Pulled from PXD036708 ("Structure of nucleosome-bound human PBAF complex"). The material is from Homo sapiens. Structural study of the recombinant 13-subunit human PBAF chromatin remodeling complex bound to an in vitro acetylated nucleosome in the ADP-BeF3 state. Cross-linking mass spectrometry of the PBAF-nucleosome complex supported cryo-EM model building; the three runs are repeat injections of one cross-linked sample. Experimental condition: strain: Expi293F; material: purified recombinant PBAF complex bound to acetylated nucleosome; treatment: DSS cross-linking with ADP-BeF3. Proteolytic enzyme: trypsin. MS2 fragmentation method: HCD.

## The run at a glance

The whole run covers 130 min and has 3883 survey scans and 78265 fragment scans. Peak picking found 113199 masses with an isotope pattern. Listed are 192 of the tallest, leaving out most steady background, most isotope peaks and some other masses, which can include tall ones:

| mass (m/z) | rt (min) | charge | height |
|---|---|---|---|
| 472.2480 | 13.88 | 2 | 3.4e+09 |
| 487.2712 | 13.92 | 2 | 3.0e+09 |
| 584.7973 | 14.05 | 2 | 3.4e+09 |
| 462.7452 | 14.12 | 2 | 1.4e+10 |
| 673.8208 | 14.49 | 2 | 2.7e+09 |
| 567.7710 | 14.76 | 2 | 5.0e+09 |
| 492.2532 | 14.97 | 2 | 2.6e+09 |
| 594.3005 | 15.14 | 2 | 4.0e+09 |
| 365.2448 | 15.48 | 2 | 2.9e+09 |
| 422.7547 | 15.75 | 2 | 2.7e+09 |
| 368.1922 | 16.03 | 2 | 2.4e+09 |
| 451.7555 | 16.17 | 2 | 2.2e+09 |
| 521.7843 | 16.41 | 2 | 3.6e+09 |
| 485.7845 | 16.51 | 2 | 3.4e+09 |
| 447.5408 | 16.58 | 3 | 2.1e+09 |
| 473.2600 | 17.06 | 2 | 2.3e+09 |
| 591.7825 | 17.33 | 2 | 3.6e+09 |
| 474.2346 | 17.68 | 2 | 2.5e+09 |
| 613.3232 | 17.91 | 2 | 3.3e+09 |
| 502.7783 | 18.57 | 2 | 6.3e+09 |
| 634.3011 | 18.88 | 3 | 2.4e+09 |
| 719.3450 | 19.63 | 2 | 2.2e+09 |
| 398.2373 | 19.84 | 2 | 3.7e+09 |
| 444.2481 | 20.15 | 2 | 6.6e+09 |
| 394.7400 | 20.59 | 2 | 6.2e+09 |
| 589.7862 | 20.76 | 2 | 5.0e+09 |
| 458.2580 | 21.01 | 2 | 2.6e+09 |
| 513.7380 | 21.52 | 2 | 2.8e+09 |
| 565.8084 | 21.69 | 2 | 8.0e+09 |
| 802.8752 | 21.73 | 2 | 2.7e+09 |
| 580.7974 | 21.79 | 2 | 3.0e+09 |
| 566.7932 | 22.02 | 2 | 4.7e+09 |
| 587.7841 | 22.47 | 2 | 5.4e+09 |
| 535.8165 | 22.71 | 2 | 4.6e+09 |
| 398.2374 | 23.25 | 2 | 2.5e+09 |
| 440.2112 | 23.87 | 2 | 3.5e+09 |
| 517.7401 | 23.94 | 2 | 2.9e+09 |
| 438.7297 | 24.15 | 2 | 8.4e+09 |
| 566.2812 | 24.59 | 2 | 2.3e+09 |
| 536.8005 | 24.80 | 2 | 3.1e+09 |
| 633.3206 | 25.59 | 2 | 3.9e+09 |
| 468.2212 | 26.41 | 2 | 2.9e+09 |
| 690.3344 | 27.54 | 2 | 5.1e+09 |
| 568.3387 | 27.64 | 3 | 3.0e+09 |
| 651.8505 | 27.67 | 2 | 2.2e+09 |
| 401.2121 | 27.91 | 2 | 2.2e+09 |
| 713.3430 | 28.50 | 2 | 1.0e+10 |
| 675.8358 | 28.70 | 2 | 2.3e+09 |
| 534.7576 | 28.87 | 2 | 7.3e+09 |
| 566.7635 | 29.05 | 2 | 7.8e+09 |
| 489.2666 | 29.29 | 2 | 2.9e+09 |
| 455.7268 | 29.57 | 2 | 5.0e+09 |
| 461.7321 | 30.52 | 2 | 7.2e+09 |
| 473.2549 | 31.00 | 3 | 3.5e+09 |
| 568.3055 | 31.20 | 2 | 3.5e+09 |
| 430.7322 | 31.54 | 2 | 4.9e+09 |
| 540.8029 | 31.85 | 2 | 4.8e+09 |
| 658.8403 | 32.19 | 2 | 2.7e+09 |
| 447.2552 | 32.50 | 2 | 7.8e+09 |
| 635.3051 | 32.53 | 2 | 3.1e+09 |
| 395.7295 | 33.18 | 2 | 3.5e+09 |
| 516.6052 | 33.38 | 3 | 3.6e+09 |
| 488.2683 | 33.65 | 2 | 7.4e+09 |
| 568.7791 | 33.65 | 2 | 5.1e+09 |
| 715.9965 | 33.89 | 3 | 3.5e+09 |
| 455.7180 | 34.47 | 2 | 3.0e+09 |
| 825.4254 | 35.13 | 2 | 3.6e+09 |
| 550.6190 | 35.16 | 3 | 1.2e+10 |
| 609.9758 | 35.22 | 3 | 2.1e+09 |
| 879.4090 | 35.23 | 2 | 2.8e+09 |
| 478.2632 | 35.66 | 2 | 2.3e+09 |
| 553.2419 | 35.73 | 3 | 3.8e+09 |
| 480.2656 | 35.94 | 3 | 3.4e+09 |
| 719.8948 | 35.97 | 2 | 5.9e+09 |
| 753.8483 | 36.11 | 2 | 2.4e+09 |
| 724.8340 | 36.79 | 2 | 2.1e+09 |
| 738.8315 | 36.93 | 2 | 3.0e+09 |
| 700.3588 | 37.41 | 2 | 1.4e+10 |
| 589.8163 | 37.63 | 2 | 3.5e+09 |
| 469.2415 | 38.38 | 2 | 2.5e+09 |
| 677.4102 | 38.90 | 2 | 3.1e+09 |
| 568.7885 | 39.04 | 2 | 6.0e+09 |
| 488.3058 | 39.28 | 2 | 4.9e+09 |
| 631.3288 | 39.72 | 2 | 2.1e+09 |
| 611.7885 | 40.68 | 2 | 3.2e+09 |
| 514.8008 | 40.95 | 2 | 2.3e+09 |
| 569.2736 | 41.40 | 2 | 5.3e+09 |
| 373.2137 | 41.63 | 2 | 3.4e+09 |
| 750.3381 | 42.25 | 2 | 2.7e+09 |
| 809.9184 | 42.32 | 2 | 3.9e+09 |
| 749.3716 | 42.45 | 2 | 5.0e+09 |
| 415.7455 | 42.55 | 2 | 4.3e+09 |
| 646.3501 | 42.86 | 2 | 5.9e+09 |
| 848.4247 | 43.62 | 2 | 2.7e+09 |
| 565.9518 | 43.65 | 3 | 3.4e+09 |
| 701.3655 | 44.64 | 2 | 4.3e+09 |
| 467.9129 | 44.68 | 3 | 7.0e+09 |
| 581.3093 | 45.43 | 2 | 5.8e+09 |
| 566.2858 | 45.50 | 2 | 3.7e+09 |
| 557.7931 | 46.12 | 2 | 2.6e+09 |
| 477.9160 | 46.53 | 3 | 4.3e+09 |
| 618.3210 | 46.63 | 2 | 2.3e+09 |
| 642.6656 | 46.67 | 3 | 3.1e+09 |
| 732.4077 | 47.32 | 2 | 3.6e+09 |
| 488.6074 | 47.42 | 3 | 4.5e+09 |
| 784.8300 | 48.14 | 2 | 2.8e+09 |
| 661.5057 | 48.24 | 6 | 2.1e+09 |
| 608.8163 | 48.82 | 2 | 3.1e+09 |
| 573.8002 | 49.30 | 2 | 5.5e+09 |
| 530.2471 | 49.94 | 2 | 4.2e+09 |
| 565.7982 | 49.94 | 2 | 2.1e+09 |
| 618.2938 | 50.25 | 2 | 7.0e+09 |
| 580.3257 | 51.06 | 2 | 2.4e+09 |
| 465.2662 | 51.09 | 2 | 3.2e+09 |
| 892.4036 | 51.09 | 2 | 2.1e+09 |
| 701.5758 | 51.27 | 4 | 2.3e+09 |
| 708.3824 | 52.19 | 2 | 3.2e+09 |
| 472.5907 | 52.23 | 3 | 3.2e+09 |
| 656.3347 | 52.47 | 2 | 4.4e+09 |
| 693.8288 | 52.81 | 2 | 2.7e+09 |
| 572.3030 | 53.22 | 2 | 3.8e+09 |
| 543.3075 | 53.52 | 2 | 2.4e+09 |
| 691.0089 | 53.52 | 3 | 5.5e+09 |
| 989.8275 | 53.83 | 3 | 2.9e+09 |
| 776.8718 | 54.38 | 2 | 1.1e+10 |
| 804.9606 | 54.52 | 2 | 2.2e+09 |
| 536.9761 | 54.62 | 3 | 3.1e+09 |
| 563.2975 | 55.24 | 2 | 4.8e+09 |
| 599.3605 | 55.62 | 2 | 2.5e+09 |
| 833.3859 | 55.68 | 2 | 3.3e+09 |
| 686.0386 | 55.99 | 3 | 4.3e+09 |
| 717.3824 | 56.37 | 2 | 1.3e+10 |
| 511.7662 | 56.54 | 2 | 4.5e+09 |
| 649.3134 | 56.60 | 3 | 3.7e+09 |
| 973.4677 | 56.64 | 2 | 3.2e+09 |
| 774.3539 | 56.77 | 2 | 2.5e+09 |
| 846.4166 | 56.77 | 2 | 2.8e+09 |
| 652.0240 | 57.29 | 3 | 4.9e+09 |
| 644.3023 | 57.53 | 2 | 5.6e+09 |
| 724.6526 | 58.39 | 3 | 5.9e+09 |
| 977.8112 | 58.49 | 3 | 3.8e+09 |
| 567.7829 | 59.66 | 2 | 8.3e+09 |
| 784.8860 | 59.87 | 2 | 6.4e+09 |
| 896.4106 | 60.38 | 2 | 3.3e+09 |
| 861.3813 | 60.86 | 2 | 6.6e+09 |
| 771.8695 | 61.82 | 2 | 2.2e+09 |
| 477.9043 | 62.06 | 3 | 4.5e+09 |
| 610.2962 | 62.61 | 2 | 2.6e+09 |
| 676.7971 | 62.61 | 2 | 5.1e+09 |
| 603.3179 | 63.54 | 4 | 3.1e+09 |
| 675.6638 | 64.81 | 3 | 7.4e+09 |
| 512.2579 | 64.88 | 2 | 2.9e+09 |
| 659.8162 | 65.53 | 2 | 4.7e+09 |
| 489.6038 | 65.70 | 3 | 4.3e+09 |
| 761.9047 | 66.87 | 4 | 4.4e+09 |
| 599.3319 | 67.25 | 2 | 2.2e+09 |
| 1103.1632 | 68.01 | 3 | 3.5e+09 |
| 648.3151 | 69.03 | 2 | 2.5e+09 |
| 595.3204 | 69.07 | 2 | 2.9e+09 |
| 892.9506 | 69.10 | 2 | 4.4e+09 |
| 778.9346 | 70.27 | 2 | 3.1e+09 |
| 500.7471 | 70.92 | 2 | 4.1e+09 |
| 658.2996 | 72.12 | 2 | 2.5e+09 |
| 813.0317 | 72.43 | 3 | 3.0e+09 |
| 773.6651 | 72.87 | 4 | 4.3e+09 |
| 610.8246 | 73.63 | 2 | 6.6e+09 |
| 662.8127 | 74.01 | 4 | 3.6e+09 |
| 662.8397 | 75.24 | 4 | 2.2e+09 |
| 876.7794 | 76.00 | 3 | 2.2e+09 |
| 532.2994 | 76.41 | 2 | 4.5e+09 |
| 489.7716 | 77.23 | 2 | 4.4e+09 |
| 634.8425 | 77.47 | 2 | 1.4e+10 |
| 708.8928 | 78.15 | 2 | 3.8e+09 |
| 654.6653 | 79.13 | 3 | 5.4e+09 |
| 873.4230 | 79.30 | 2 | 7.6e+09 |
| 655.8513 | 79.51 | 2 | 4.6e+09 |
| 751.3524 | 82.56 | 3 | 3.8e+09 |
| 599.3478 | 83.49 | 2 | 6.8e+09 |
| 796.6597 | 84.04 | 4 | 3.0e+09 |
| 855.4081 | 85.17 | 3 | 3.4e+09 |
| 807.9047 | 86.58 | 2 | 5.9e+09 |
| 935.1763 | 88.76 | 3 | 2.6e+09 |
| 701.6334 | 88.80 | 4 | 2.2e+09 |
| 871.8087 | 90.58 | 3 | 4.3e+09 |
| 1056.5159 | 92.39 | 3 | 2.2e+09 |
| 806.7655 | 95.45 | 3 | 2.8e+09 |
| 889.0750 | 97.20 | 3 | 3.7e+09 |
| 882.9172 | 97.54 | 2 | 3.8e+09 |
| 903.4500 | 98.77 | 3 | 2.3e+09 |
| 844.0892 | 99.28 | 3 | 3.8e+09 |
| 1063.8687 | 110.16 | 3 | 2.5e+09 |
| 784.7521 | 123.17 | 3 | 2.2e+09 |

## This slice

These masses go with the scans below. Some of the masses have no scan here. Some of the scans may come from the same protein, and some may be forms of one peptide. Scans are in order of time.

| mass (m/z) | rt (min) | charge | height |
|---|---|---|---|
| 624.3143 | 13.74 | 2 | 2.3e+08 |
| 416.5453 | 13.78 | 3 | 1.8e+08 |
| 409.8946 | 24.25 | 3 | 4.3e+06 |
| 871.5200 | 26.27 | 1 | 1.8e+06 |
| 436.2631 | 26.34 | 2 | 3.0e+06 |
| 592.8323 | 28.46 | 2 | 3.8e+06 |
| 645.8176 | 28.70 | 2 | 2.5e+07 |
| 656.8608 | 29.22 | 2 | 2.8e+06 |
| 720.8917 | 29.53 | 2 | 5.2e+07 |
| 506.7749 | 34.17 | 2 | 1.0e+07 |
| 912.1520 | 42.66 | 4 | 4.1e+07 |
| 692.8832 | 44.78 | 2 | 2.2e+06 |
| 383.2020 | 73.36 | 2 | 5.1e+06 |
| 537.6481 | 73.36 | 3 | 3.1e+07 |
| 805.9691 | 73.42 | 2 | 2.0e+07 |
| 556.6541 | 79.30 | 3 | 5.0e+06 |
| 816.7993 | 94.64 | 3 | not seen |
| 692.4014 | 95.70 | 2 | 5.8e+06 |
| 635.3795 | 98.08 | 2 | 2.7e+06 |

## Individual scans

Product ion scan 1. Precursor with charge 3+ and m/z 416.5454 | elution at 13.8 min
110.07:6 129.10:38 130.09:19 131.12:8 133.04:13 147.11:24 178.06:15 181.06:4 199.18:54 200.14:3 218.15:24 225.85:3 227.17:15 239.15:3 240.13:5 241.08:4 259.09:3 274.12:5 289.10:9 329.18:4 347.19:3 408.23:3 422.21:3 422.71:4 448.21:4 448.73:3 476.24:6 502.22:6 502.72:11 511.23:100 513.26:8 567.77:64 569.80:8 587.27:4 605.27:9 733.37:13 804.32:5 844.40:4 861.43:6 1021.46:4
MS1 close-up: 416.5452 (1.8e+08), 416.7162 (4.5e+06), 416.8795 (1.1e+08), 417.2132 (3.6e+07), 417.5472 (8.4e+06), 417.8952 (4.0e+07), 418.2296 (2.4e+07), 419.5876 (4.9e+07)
Identified fragments:
147.11: y1 +K
218.15: y2 +A
347.19: y3 +E
605.27: y5 +EE
733.37: y6 +K
861.43: y7 +Q
1021.46: y8 +C[Carbamidomethyl]
511.23: y8++
567.77: y9++ +I
227.17: b2 +II
129.10: y1-H2O
130.09: y1-NH3
200.14: y2-H2O
329.18: y3-H2O
587.27: y5-H2O
844.40: y7-NH3
422.21: y7-H2O++
422.71: y7-NH3++
502.22: y8-H2O++
502.72: y8-NH3++
199.18: a2
241.08: EE-H2O internal
259.09: EE internal
274.12: IC[Carbamidomethyl] internal
289.10: C[Carbamidomethyl]Q internal
133.04: C(cam) immonium
ID: IIC[Carbamidomethyl]QKEEEAK - 99%

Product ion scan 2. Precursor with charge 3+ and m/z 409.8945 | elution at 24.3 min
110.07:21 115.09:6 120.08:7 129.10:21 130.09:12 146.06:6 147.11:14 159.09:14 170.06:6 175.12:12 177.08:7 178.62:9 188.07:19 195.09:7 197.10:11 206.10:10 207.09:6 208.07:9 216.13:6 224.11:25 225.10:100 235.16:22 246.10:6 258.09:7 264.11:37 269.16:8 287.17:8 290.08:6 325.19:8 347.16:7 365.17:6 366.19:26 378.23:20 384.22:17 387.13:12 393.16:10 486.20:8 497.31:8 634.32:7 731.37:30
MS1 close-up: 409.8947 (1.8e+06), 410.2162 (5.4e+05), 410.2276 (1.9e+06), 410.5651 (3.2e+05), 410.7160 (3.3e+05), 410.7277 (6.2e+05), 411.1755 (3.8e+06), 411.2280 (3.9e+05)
Identified fragments:
147.11: y1 +K
634.32: y5
731.37: y6 +P
366.19: y6++
216.13: b2 +SK
287.17: b3 +A
384.22: b4 +P
497.31: b5 +I
129.10: y1-H2O
130.09: y1-NH3
269.16: b3-H2O
387.13: PC[Carbamidomethyl]E internal
486.20: PC[Carbamidomethyl]EV internal
ID: SKAPIPC[Carbamidomethyl]EVVK - 99%

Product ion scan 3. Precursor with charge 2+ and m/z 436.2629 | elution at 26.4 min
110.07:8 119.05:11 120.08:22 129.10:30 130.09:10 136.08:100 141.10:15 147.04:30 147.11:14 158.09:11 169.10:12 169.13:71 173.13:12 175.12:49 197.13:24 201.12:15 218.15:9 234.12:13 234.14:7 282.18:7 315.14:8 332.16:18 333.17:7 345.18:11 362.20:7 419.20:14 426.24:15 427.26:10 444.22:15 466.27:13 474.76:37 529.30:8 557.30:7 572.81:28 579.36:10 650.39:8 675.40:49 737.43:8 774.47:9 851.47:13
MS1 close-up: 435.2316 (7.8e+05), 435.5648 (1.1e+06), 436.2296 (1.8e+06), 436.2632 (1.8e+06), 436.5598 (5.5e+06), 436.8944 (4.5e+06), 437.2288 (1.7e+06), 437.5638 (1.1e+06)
Identified fragments:
147.11: y1 +K
234.14: y2 +S
362.20: y3 +Q
675.40: y6 +TVI
774.47: y7 +V
197.13: b2 +PV
129.10: y1-H2O
130.09: y1-NH3
345.18: y3-NH3
169.13: a2
427.26: parent-H2O++
ID: PVTVIQSK - 99%

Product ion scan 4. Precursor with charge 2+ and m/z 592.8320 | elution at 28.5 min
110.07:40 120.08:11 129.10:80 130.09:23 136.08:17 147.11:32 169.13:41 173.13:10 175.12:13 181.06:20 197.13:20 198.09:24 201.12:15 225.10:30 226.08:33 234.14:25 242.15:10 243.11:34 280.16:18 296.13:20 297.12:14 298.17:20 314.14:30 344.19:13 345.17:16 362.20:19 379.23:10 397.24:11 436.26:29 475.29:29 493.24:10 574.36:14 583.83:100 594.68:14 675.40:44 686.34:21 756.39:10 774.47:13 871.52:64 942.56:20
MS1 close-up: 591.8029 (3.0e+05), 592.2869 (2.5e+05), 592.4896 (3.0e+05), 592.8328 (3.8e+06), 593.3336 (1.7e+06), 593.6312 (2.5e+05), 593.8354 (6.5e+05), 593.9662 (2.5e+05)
Against scan 3, this peptide measures about 313.14 Da heavier. The peaks in common include scan 3's y1, y2, y3, y6 and y7.
Identified fragments:
147.11: y1 +K
234.14: y2 +S
362.20: y3 +Q
475.29: y4 +I
574.36: y5 +V
675.40: y6 +T
774.47: y7 +V
871.52: y8 +P
436.26: y8++
942.56: y9 +A
243.11: b2 +QN
314.14: b3 +A
129.10: y1-H2O
130.09: y1-NH3
344.19: y3-H2O
345.17: y3-NH3
225.10: b2-H2O
226.08: b2-NH3
296.13: b3-H2O
297.12: b3-NH3
493.24: b5-NH3
583.83: parent-H2O++
169.13: PV-CO internal
173.13: VT-CO internal
197.13: PV internal
201.12: VT internal
242.15: IQ internal
280.16: PVT-H2O internal
298.17: PVT internal
397.24: PVTV internal
ID: QNAPVTVIQSK - 99%

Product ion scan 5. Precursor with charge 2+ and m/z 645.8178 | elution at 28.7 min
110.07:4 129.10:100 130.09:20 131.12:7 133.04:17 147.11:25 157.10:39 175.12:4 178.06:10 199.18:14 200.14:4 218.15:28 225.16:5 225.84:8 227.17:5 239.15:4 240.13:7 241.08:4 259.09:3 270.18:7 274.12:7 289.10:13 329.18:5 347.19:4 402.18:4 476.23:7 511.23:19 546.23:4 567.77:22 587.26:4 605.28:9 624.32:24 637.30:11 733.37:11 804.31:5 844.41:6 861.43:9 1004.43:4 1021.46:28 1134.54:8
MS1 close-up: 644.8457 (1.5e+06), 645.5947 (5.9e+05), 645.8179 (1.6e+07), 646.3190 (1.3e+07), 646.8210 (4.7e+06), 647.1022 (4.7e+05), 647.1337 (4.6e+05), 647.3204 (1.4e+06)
Relative to scan 1, the neutral mass is about 43.01 Da heavier. Shared peaks include that scan's y2, y3, y5, y6, y7, y8, y8++ and y9++. Shifted by that mass: that scan's b2 to 270.18.
Identified fragments:
147.11: y1 +K
218.15: y2 +A
347.19: y3 +E
476.23: y4 +E
605.28: y5 +E
733.37: y6 +K
861.43: y7 +Q
1021.46: y8 +C[Carbamidomethyl]
511.23: y8++
1134.54: y9 +I
567.77: y9++
157.10: b1 +[Carbamyl]-I
270.18: b2 +I
130.09: y1-NH3
200.14: y2-H2O
329.18: y3-H2O
587.26: y5-H2O
844.41: y7-NH3
1004.43: y8-NH3
129.10: a1
637.30: parent-NH3++
241.08: EE-H2O internal
259.09: EE internal
274.12: IC[Carbamidomethyl] internal
289.10: C[Carbamidomethyl]Q internal
402.18: IC[Carbamidomethyl]Q internal
546.23: C[Carbamidomethyl]QKE internal
133.04: C(cam) immonium
ID: [Carbamyl]-IIC[Carbamidomethyl]QKEEEAK - 90%

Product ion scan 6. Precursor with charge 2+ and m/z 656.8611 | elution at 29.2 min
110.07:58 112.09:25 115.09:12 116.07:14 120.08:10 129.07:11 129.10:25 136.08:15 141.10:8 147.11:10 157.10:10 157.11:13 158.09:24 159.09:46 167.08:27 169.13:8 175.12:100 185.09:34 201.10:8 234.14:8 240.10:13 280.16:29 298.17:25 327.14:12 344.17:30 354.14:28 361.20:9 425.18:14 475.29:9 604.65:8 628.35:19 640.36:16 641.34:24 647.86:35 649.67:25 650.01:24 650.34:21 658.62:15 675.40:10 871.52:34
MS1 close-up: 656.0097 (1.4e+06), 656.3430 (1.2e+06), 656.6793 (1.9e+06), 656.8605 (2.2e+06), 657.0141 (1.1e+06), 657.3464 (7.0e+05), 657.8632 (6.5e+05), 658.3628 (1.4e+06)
Against scan 4, the neutral mass is about 128.06 Da heavier. Recurring here: scan 4's y1, y2, y4, y6 and y8.
Identified fragments:
147.11: y1 +K
234.14: y2 +S
475.29: y4 +IQ
675.40: y6 +TV
871.52: y8 +PV
129.10: y1-H2O
240.10: b2-NH3
354.14: b3-NH3
425.18: b4-NH3
647.86: parent-H2O++
ID: QQNAPVTVIQSK - 90%

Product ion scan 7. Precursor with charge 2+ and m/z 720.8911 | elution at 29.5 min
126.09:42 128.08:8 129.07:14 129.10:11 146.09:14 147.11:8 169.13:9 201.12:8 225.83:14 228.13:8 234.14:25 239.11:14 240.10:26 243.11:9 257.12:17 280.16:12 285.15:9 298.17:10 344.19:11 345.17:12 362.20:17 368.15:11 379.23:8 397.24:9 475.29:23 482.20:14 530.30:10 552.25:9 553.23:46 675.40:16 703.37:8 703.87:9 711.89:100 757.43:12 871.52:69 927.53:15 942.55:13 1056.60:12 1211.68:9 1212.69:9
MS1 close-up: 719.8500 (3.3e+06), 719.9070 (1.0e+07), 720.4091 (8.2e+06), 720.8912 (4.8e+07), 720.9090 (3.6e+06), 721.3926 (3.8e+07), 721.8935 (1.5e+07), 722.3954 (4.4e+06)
Against scan 6, this peptide measures about 128.06 Da heavier. The peaks in common include scan 6's y1, y2, y4, y6 and y8.
Identified fragments:
147.11: y1 +K
234.14: y2 +S
362.20: y3 +Q
475.29: y4 +I
675.40: y6 +TV
871.52: y8 +PV
942.55: y9 +A
1056.60: y10 +N
257.12: b2 +QQ
129.10: y1-H2O
344.19: y3-H2O
345.17: y3-NH3
239.11: b2-H2O
240.10: b2-NH3
368.15: b3-NH3
482.20: b4-NH3
552.25: b5-H2O
553.23: b5-NH3
711.89: parent-H2O++
201.12: VT internal
243.11: QN internal
280.16: PVT-H2O internal
298.17: PVT internal
397.24: PVTV internal
ID: QQQNAPVTVIQSK - 99%

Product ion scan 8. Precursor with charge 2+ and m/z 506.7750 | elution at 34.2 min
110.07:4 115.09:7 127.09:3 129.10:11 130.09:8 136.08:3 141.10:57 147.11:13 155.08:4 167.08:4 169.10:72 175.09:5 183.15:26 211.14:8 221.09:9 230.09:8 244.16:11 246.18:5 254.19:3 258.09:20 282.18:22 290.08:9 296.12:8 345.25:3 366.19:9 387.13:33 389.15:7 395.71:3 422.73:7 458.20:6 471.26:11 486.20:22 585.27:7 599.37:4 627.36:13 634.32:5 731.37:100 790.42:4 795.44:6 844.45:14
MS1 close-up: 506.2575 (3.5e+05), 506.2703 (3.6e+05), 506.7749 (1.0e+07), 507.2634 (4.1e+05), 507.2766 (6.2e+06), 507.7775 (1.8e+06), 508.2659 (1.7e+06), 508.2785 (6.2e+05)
Compared with scan 2, this peptide measures about 215.13 Da lighter. Shared peaks include that scan's y1, y5, y6 and y6++. Shifted by that mass: scan 2's b4 to 169.10 (b2 here), b5 to 282.18 (b3 here).
Identified fragments:
147.11: y1 +K
246.18: y2 +V
345.25: y3 +V
634.32: y5 +C[Carbamidomethyl]E
731.37: y6 +P
366.19: y6++
844.45: y7 +I
422.73: y7++
471.26: y8++ +P
169.10: b2 +AP
282.18: b3 +I
129.10: y1-H2O
130.09: y1-NH3
141.10: a2
254.19: a3
183.15: PI-CO internal
211.14: PI internal
230.09: PC[Carbamidomethyl]-CO internal
258.09: PC[Carbamidomethyl] internal
290.08: C[Carbamidomethyl]E internal
387.13: PC[Carbamidomethyl]E internal
389.15: C[Carbamidomethyl]EV internal
486.20: PC[Carbamidomethyl]EV internal
585.27: PC[Carbamidomethyl]EVV internal
ID: APIPC[Carbamidomethyl]EVVK - 99%

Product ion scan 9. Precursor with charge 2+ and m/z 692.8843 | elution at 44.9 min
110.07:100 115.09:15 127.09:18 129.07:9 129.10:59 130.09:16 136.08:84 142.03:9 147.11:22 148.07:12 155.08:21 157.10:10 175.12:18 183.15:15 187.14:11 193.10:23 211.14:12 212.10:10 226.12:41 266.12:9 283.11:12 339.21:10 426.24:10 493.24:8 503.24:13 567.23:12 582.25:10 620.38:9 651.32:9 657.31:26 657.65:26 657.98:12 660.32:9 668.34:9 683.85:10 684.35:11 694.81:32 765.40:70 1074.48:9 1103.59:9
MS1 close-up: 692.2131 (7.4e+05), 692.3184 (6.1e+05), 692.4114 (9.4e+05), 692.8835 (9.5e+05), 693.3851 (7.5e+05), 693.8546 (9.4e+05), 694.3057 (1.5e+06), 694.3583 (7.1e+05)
Identified fragments:
175.12: y1 +R
668.34: y6
765.40: y7 +P
1103.59: y10 +PQI
211.14: b2 +LP
620.38: b6
651.32: y6-NH3
183.15: a2
ID: LPAPQIPPPNNAR - 85%; or anything else - 15%

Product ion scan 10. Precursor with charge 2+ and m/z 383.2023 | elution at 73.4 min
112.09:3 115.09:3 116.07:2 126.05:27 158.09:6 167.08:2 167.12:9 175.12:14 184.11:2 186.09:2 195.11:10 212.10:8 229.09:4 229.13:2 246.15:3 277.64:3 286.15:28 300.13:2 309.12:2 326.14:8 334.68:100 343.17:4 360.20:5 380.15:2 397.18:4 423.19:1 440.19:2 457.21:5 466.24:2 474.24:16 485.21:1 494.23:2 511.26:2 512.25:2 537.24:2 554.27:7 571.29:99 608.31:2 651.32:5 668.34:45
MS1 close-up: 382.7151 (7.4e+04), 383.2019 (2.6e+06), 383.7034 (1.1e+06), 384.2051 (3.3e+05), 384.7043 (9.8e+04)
Identified fragments:
175.12: y1 +R
246.15: y2 +A
360.20: y3 +N
474.24: y4 +N
571.29: y5 +P
286.15: y5++
668.34: y6 +P
334.68: y6++
195.11: b2 +PP
158.09: y1-NH3
229.13: y2-NH3
343.17: y3-NH3
457.21: y4-NH3
554.27: y5-NH3
277.64: y5-NH3++
651.32: y6-NH3
167.12: a2
184.11: PN-CO internal
186.09: NA internal
212.10: PN internal
229.09: NN internal
300.13: NNA internal
326.14: PNN internal
397.18: PNNA internal
423.19: PPNN internal
494.23: PPNNA internal
112.09: R-NH3 immonium
ID: PPPNNAR - 99%

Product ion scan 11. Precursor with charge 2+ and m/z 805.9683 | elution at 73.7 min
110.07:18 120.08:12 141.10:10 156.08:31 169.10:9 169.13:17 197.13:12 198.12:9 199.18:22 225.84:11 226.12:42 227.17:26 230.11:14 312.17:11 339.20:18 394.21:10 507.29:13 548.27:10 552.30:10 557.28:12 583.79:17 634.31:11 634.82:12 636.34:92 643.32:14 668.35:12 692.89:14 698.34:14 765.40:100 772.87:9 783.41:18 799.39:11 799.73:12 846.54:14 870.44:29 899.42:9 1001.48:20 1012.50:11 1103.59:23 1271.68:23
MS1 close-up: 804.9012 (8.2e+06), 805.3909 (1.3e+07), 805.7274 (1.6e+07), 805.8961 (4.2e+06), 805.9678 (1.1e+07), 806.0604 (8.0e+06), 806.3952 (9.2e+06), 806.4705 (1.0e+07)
Compared with scan 9, this peptide measures about 226.17 Da heavier. The peaks in common include that scan's y6, y7 and y10. Moved by the same mass: that scan's b6 to 846.54 (b8 here).
Identified fragments:
668.35: y6
765.40: y7 +P
1103.59: y10 +PQI
552.30: y10++
1271.68: y12 +PA
636.34: y12++
692.89: y13++ +L
227.17: b2 +LI
846.54: b8
199.18: a2
141.10: PA-CO internal
169.10: PA internal
198.12: PQ-CO internal
226.12: PQ internal
339.20: PQI internal
394.21: PAPQ internal
507.29: PAPQI internal
ID: LILPAPQIPPPNNAR - 90%

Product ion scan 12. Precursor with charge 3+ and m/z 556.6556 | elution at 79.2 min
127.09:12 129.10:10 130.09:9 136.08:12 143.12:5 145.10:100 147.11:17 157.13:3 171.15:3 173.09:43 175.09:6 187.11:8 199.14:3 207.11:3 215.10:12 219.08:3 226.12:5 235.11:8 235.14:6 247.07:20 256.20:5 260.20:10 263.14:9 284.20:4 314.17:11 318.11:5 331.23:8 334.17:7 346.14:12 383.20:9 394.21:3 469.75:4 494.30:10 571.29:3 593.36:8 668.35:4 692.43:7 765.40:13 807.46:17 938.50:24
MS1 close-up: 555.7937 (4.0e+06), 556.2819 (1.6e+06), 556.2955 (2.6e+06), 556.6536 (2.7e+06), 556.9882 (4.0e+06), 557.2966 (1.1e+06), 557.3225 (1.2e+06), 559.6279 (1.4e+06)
Identified fragments:
571.29: y5
668.35: y6 +P
765.40: y7 +P
383.20: y7++
284.20: b2 +[Carbamidomethyl]-LI
143.12: a1
256.20: a2
ID: [Carbamidomethyl]-LILPAPQIPPPNNAR - 40%; or anything else - 60%

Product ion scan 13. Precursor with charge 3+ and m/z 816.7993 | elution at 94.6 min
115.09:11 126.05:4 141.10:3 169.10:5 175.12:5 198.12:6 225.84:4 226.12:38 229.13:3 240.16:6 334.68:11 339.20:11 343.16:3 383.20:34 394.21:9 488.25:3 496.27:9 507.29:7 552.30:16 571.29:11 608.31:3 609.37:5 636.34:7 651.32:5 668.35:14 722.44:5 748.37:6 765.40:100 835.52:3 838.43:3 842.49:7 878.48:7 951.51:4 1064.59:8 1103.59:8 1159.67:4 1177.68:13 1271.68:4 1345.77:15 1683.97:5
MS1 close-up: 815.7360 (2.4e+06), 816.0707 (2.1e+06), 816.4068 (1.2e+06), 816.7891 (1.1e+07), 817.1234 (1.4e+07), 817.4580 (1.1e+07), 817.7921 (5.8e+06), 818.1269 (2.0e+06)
Compared with scan 11, the neutral mass is about 837.45 Da heavier. The peaks in common include scan 11's y6, y7, y10, y10++, y12 and y12++.
Identified fragments:
175.12: y1 +R
571.29: y5
668.35: y6 +P
334.68: y6++
765.40: y7 +P
383.20: y7++
878.48: y8 +I
1103.59: y10 +PQ
552.30: y10++
1271.68: y12 +PA
636.34: y12++
842.49: b17++
229.13: y2-NH3
651.32: y6-NH3
748.37: y7-NH3
141.10: PA-CO internal
169.10: PA internal
198.12: PQ-CO internal
226.12: PQ internal
339.20: PQI internal
343.16: GPST internal
394.21: PAPQ internal
507.29: PAPQI internal
ID: RGPSTPGGKLILPAPQIPPPNNAR - 90%

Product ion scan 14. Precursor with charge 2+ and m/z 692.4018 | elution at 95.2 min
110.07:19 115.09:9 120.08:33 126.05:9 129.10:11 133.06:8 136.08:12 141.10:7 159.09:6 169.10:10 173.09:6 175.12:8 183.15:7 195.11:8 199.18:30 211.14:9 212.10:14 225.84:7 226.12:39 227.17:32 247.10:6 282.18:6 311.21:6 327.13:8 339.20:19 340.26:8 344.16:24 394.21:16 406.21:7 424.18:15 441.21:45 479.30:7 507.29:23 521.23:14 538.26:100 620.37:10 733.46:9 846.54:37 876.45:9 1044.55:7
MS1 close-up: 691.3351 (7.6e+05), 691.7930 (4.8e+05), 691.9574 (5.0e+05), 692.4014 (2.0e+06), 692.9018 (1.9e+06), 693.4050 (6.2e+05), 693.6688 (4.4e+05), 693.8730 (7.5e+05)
Relative to scan 11, this peptide measures about 227.13 Da lighter. Recurring here: scan 11's b2 and b8. Shifted by that mass: scan 11's y6 to 441.21 (y4 here), y7 to 538.26 (y5 here), y10 to 876.45 (y8 here), y12 to 1044.55 (y10 here).
Identified fragments:
133.06: y1 +N
247.10: y2 +N
344.16: y3 +P
441.21: y4 +P
538.26: y5 +P
876.45: y8 +PQI
1044.55: y10 +PA
227.17: b2 +LI
340.26: b3 +L
733.46: b7
846.54: b8 +I
327.13: y3-NH3
424.18: y4-NH3
521.23: y5-NH3
199.18: a2
141.10: PA-CO internal
169.10: PA internal
183.15: LP-CO internal
195.11: PP internal
211.14: LP internal
212.10: PN internal
226.12: PQ internal
282.18: LPA internal
339.20: PQI internal
394.21: PAPQ internal
406.21: PPPN internal
507.29: PAPQI internal
ID: LILPAPQIPPPNN - 99%

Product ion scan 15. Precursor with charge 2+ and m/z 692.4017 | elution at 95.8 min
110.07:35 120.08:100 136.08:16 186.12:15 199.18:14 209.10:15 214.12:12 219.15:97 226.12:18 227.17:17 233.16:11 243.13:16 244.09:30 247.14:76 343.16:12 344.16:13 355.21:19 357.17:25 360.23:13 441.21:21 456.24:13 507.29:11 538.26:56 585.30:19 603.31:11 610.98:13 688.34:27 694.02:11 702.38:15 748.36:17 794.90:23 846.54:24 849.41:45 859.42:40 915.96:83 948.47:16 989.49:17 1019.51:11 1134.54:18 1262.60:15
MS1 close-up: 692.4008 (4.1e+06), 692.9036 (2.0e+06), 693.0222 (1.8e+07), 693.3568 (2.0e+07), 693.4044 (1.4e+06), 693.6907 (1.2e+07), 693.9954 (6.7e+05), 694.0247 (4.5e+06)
Same precursor as scan 14. Shared peaks include scan 14's b2, b8, y3, y4 and y5.
Identified fragments:
344.16: y3 +PNN
441.21: y4 +P
538.26: y5 +P
227.17: b2 +LI
846.54: b8
859.42: y8-NH3
199.18: a2
ID: LILPAPQIPPPNN - 80%; or anything else - 20%

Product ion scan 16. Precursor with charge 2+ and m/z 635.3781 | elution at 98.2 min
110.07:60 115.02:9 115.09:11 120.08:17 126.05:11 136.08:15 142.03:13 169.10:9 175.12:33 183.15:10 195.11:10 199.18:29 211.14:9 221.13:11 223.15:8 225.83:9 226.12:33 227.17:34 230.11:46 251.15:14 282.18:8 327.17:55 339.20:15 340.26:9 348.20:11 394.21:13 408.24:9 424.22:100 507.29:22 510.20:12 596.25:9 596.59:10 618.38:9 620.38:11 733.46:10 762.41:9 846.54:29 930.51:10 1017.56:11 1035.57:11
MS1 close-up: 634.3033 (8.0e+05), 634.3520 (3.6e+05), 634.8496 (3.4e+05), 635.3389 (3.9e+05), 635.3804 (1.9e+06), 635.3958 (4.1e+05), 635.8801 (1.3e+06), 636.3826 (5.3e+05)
Compared with scan 14, the neutral mass is about 114.05 Da lighter. Recurring here: that scan's b2, b3, b7 and b8. Shifted by that mass: that scan's y3 to 230.11 (y2 here), y4 to 327.17 (y3 here), y5 to 424.22 (y4 here), y8 to 762.41 (y7 here), y10 to 930.51 (y9 here).
Identified fragments:
230.11: y2 +PN
327.17: y3 +P
424.22: y4 +P
762.41: y7 +PQI
930.51: y9 +PA
227.17: b2 +LI
340.26: b3 +L
733.46: b7
846.54: b8 +I
199.18: a2
169.10: PA internal
183.15: LP-CO internal
195.11: PP internal
211.14: LP internal
226.12: PQ internal
282.18: LPA internal
339.20: PQI internal
394.21: PAPQ internal
507.29: PAPQI internal
ID: LILPAPQIPPPN - 99%

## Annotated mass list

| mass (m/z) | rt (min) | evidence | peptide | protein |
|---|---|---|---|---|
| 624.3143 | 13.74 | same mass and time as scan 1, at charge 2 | IIC[Carbamidomethyl]QKEEEAK | ARID2 |
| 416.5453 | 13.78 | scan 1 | IIC[Carbamidomethyl]QKEEEAK | ARID2 |
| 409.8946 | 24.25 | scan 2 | SKAPIPC[Carbamidomethyl]EVVK | ARID2 |
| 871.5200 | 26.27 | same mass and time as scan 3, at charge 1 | PVTVIQSK | ARID2 |
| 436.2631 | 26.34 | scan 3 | PVTVIQSK | ARID2 |
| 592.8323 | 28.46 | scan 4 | QNAPVTVIQSK | ARID2 |
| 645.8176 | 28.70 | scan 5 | [Carbamyl]-IIC[Carbamidomethyl]QKEEEAK | ARID2 |
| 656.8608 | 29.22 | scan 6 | QQNAPVTVIQSK | ARID2 |
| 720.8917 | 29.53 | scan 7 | QQQNAPVTVIQSK | ARID2 |
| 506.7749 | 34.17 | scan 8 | APIPC[Carbamidomethyl]EVVK | ARID2 |
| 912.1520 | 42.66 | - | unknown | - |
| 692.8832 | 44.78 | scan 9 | LPAPQIPPPNNAR | ARID2 |
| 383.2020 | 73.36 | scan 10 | PPPNNAR | ARID2 |
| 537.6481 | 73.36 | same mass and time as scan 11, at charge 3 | LILPAPQIPPPNNAR | ARID2 |
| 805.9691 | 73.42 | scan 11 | LILPAPQIPPPNNAR | ARID2 |
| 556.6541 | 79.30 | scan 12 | [Carbamidomethyl]-LILPAPQIPPPNNAR (only a guess) | ARID2, if the peptide is right |
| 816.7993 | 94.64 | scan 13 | RGPSTPGGKLILPAPQIPPPNNAR | ARID2 |
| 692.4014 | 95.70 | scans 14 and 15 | LILPAPQIPPPNN | ARID2 |
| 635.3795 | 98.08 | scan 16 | LILPAPQIPPPN | ARID2 |

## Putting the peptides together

- Scans 1, 2, 3, 4, 5, 6, 7, 8, 9, 10, 11, 13, 14 and 16: 13 peptides of AT-rich interactive domain-containing protein 2 (ARID2, Q68CP9). These scans cover residues 694-715, 1068-1091 and 1242-1251 of its 1835 residues. Scans 12 and 15 may belong here too.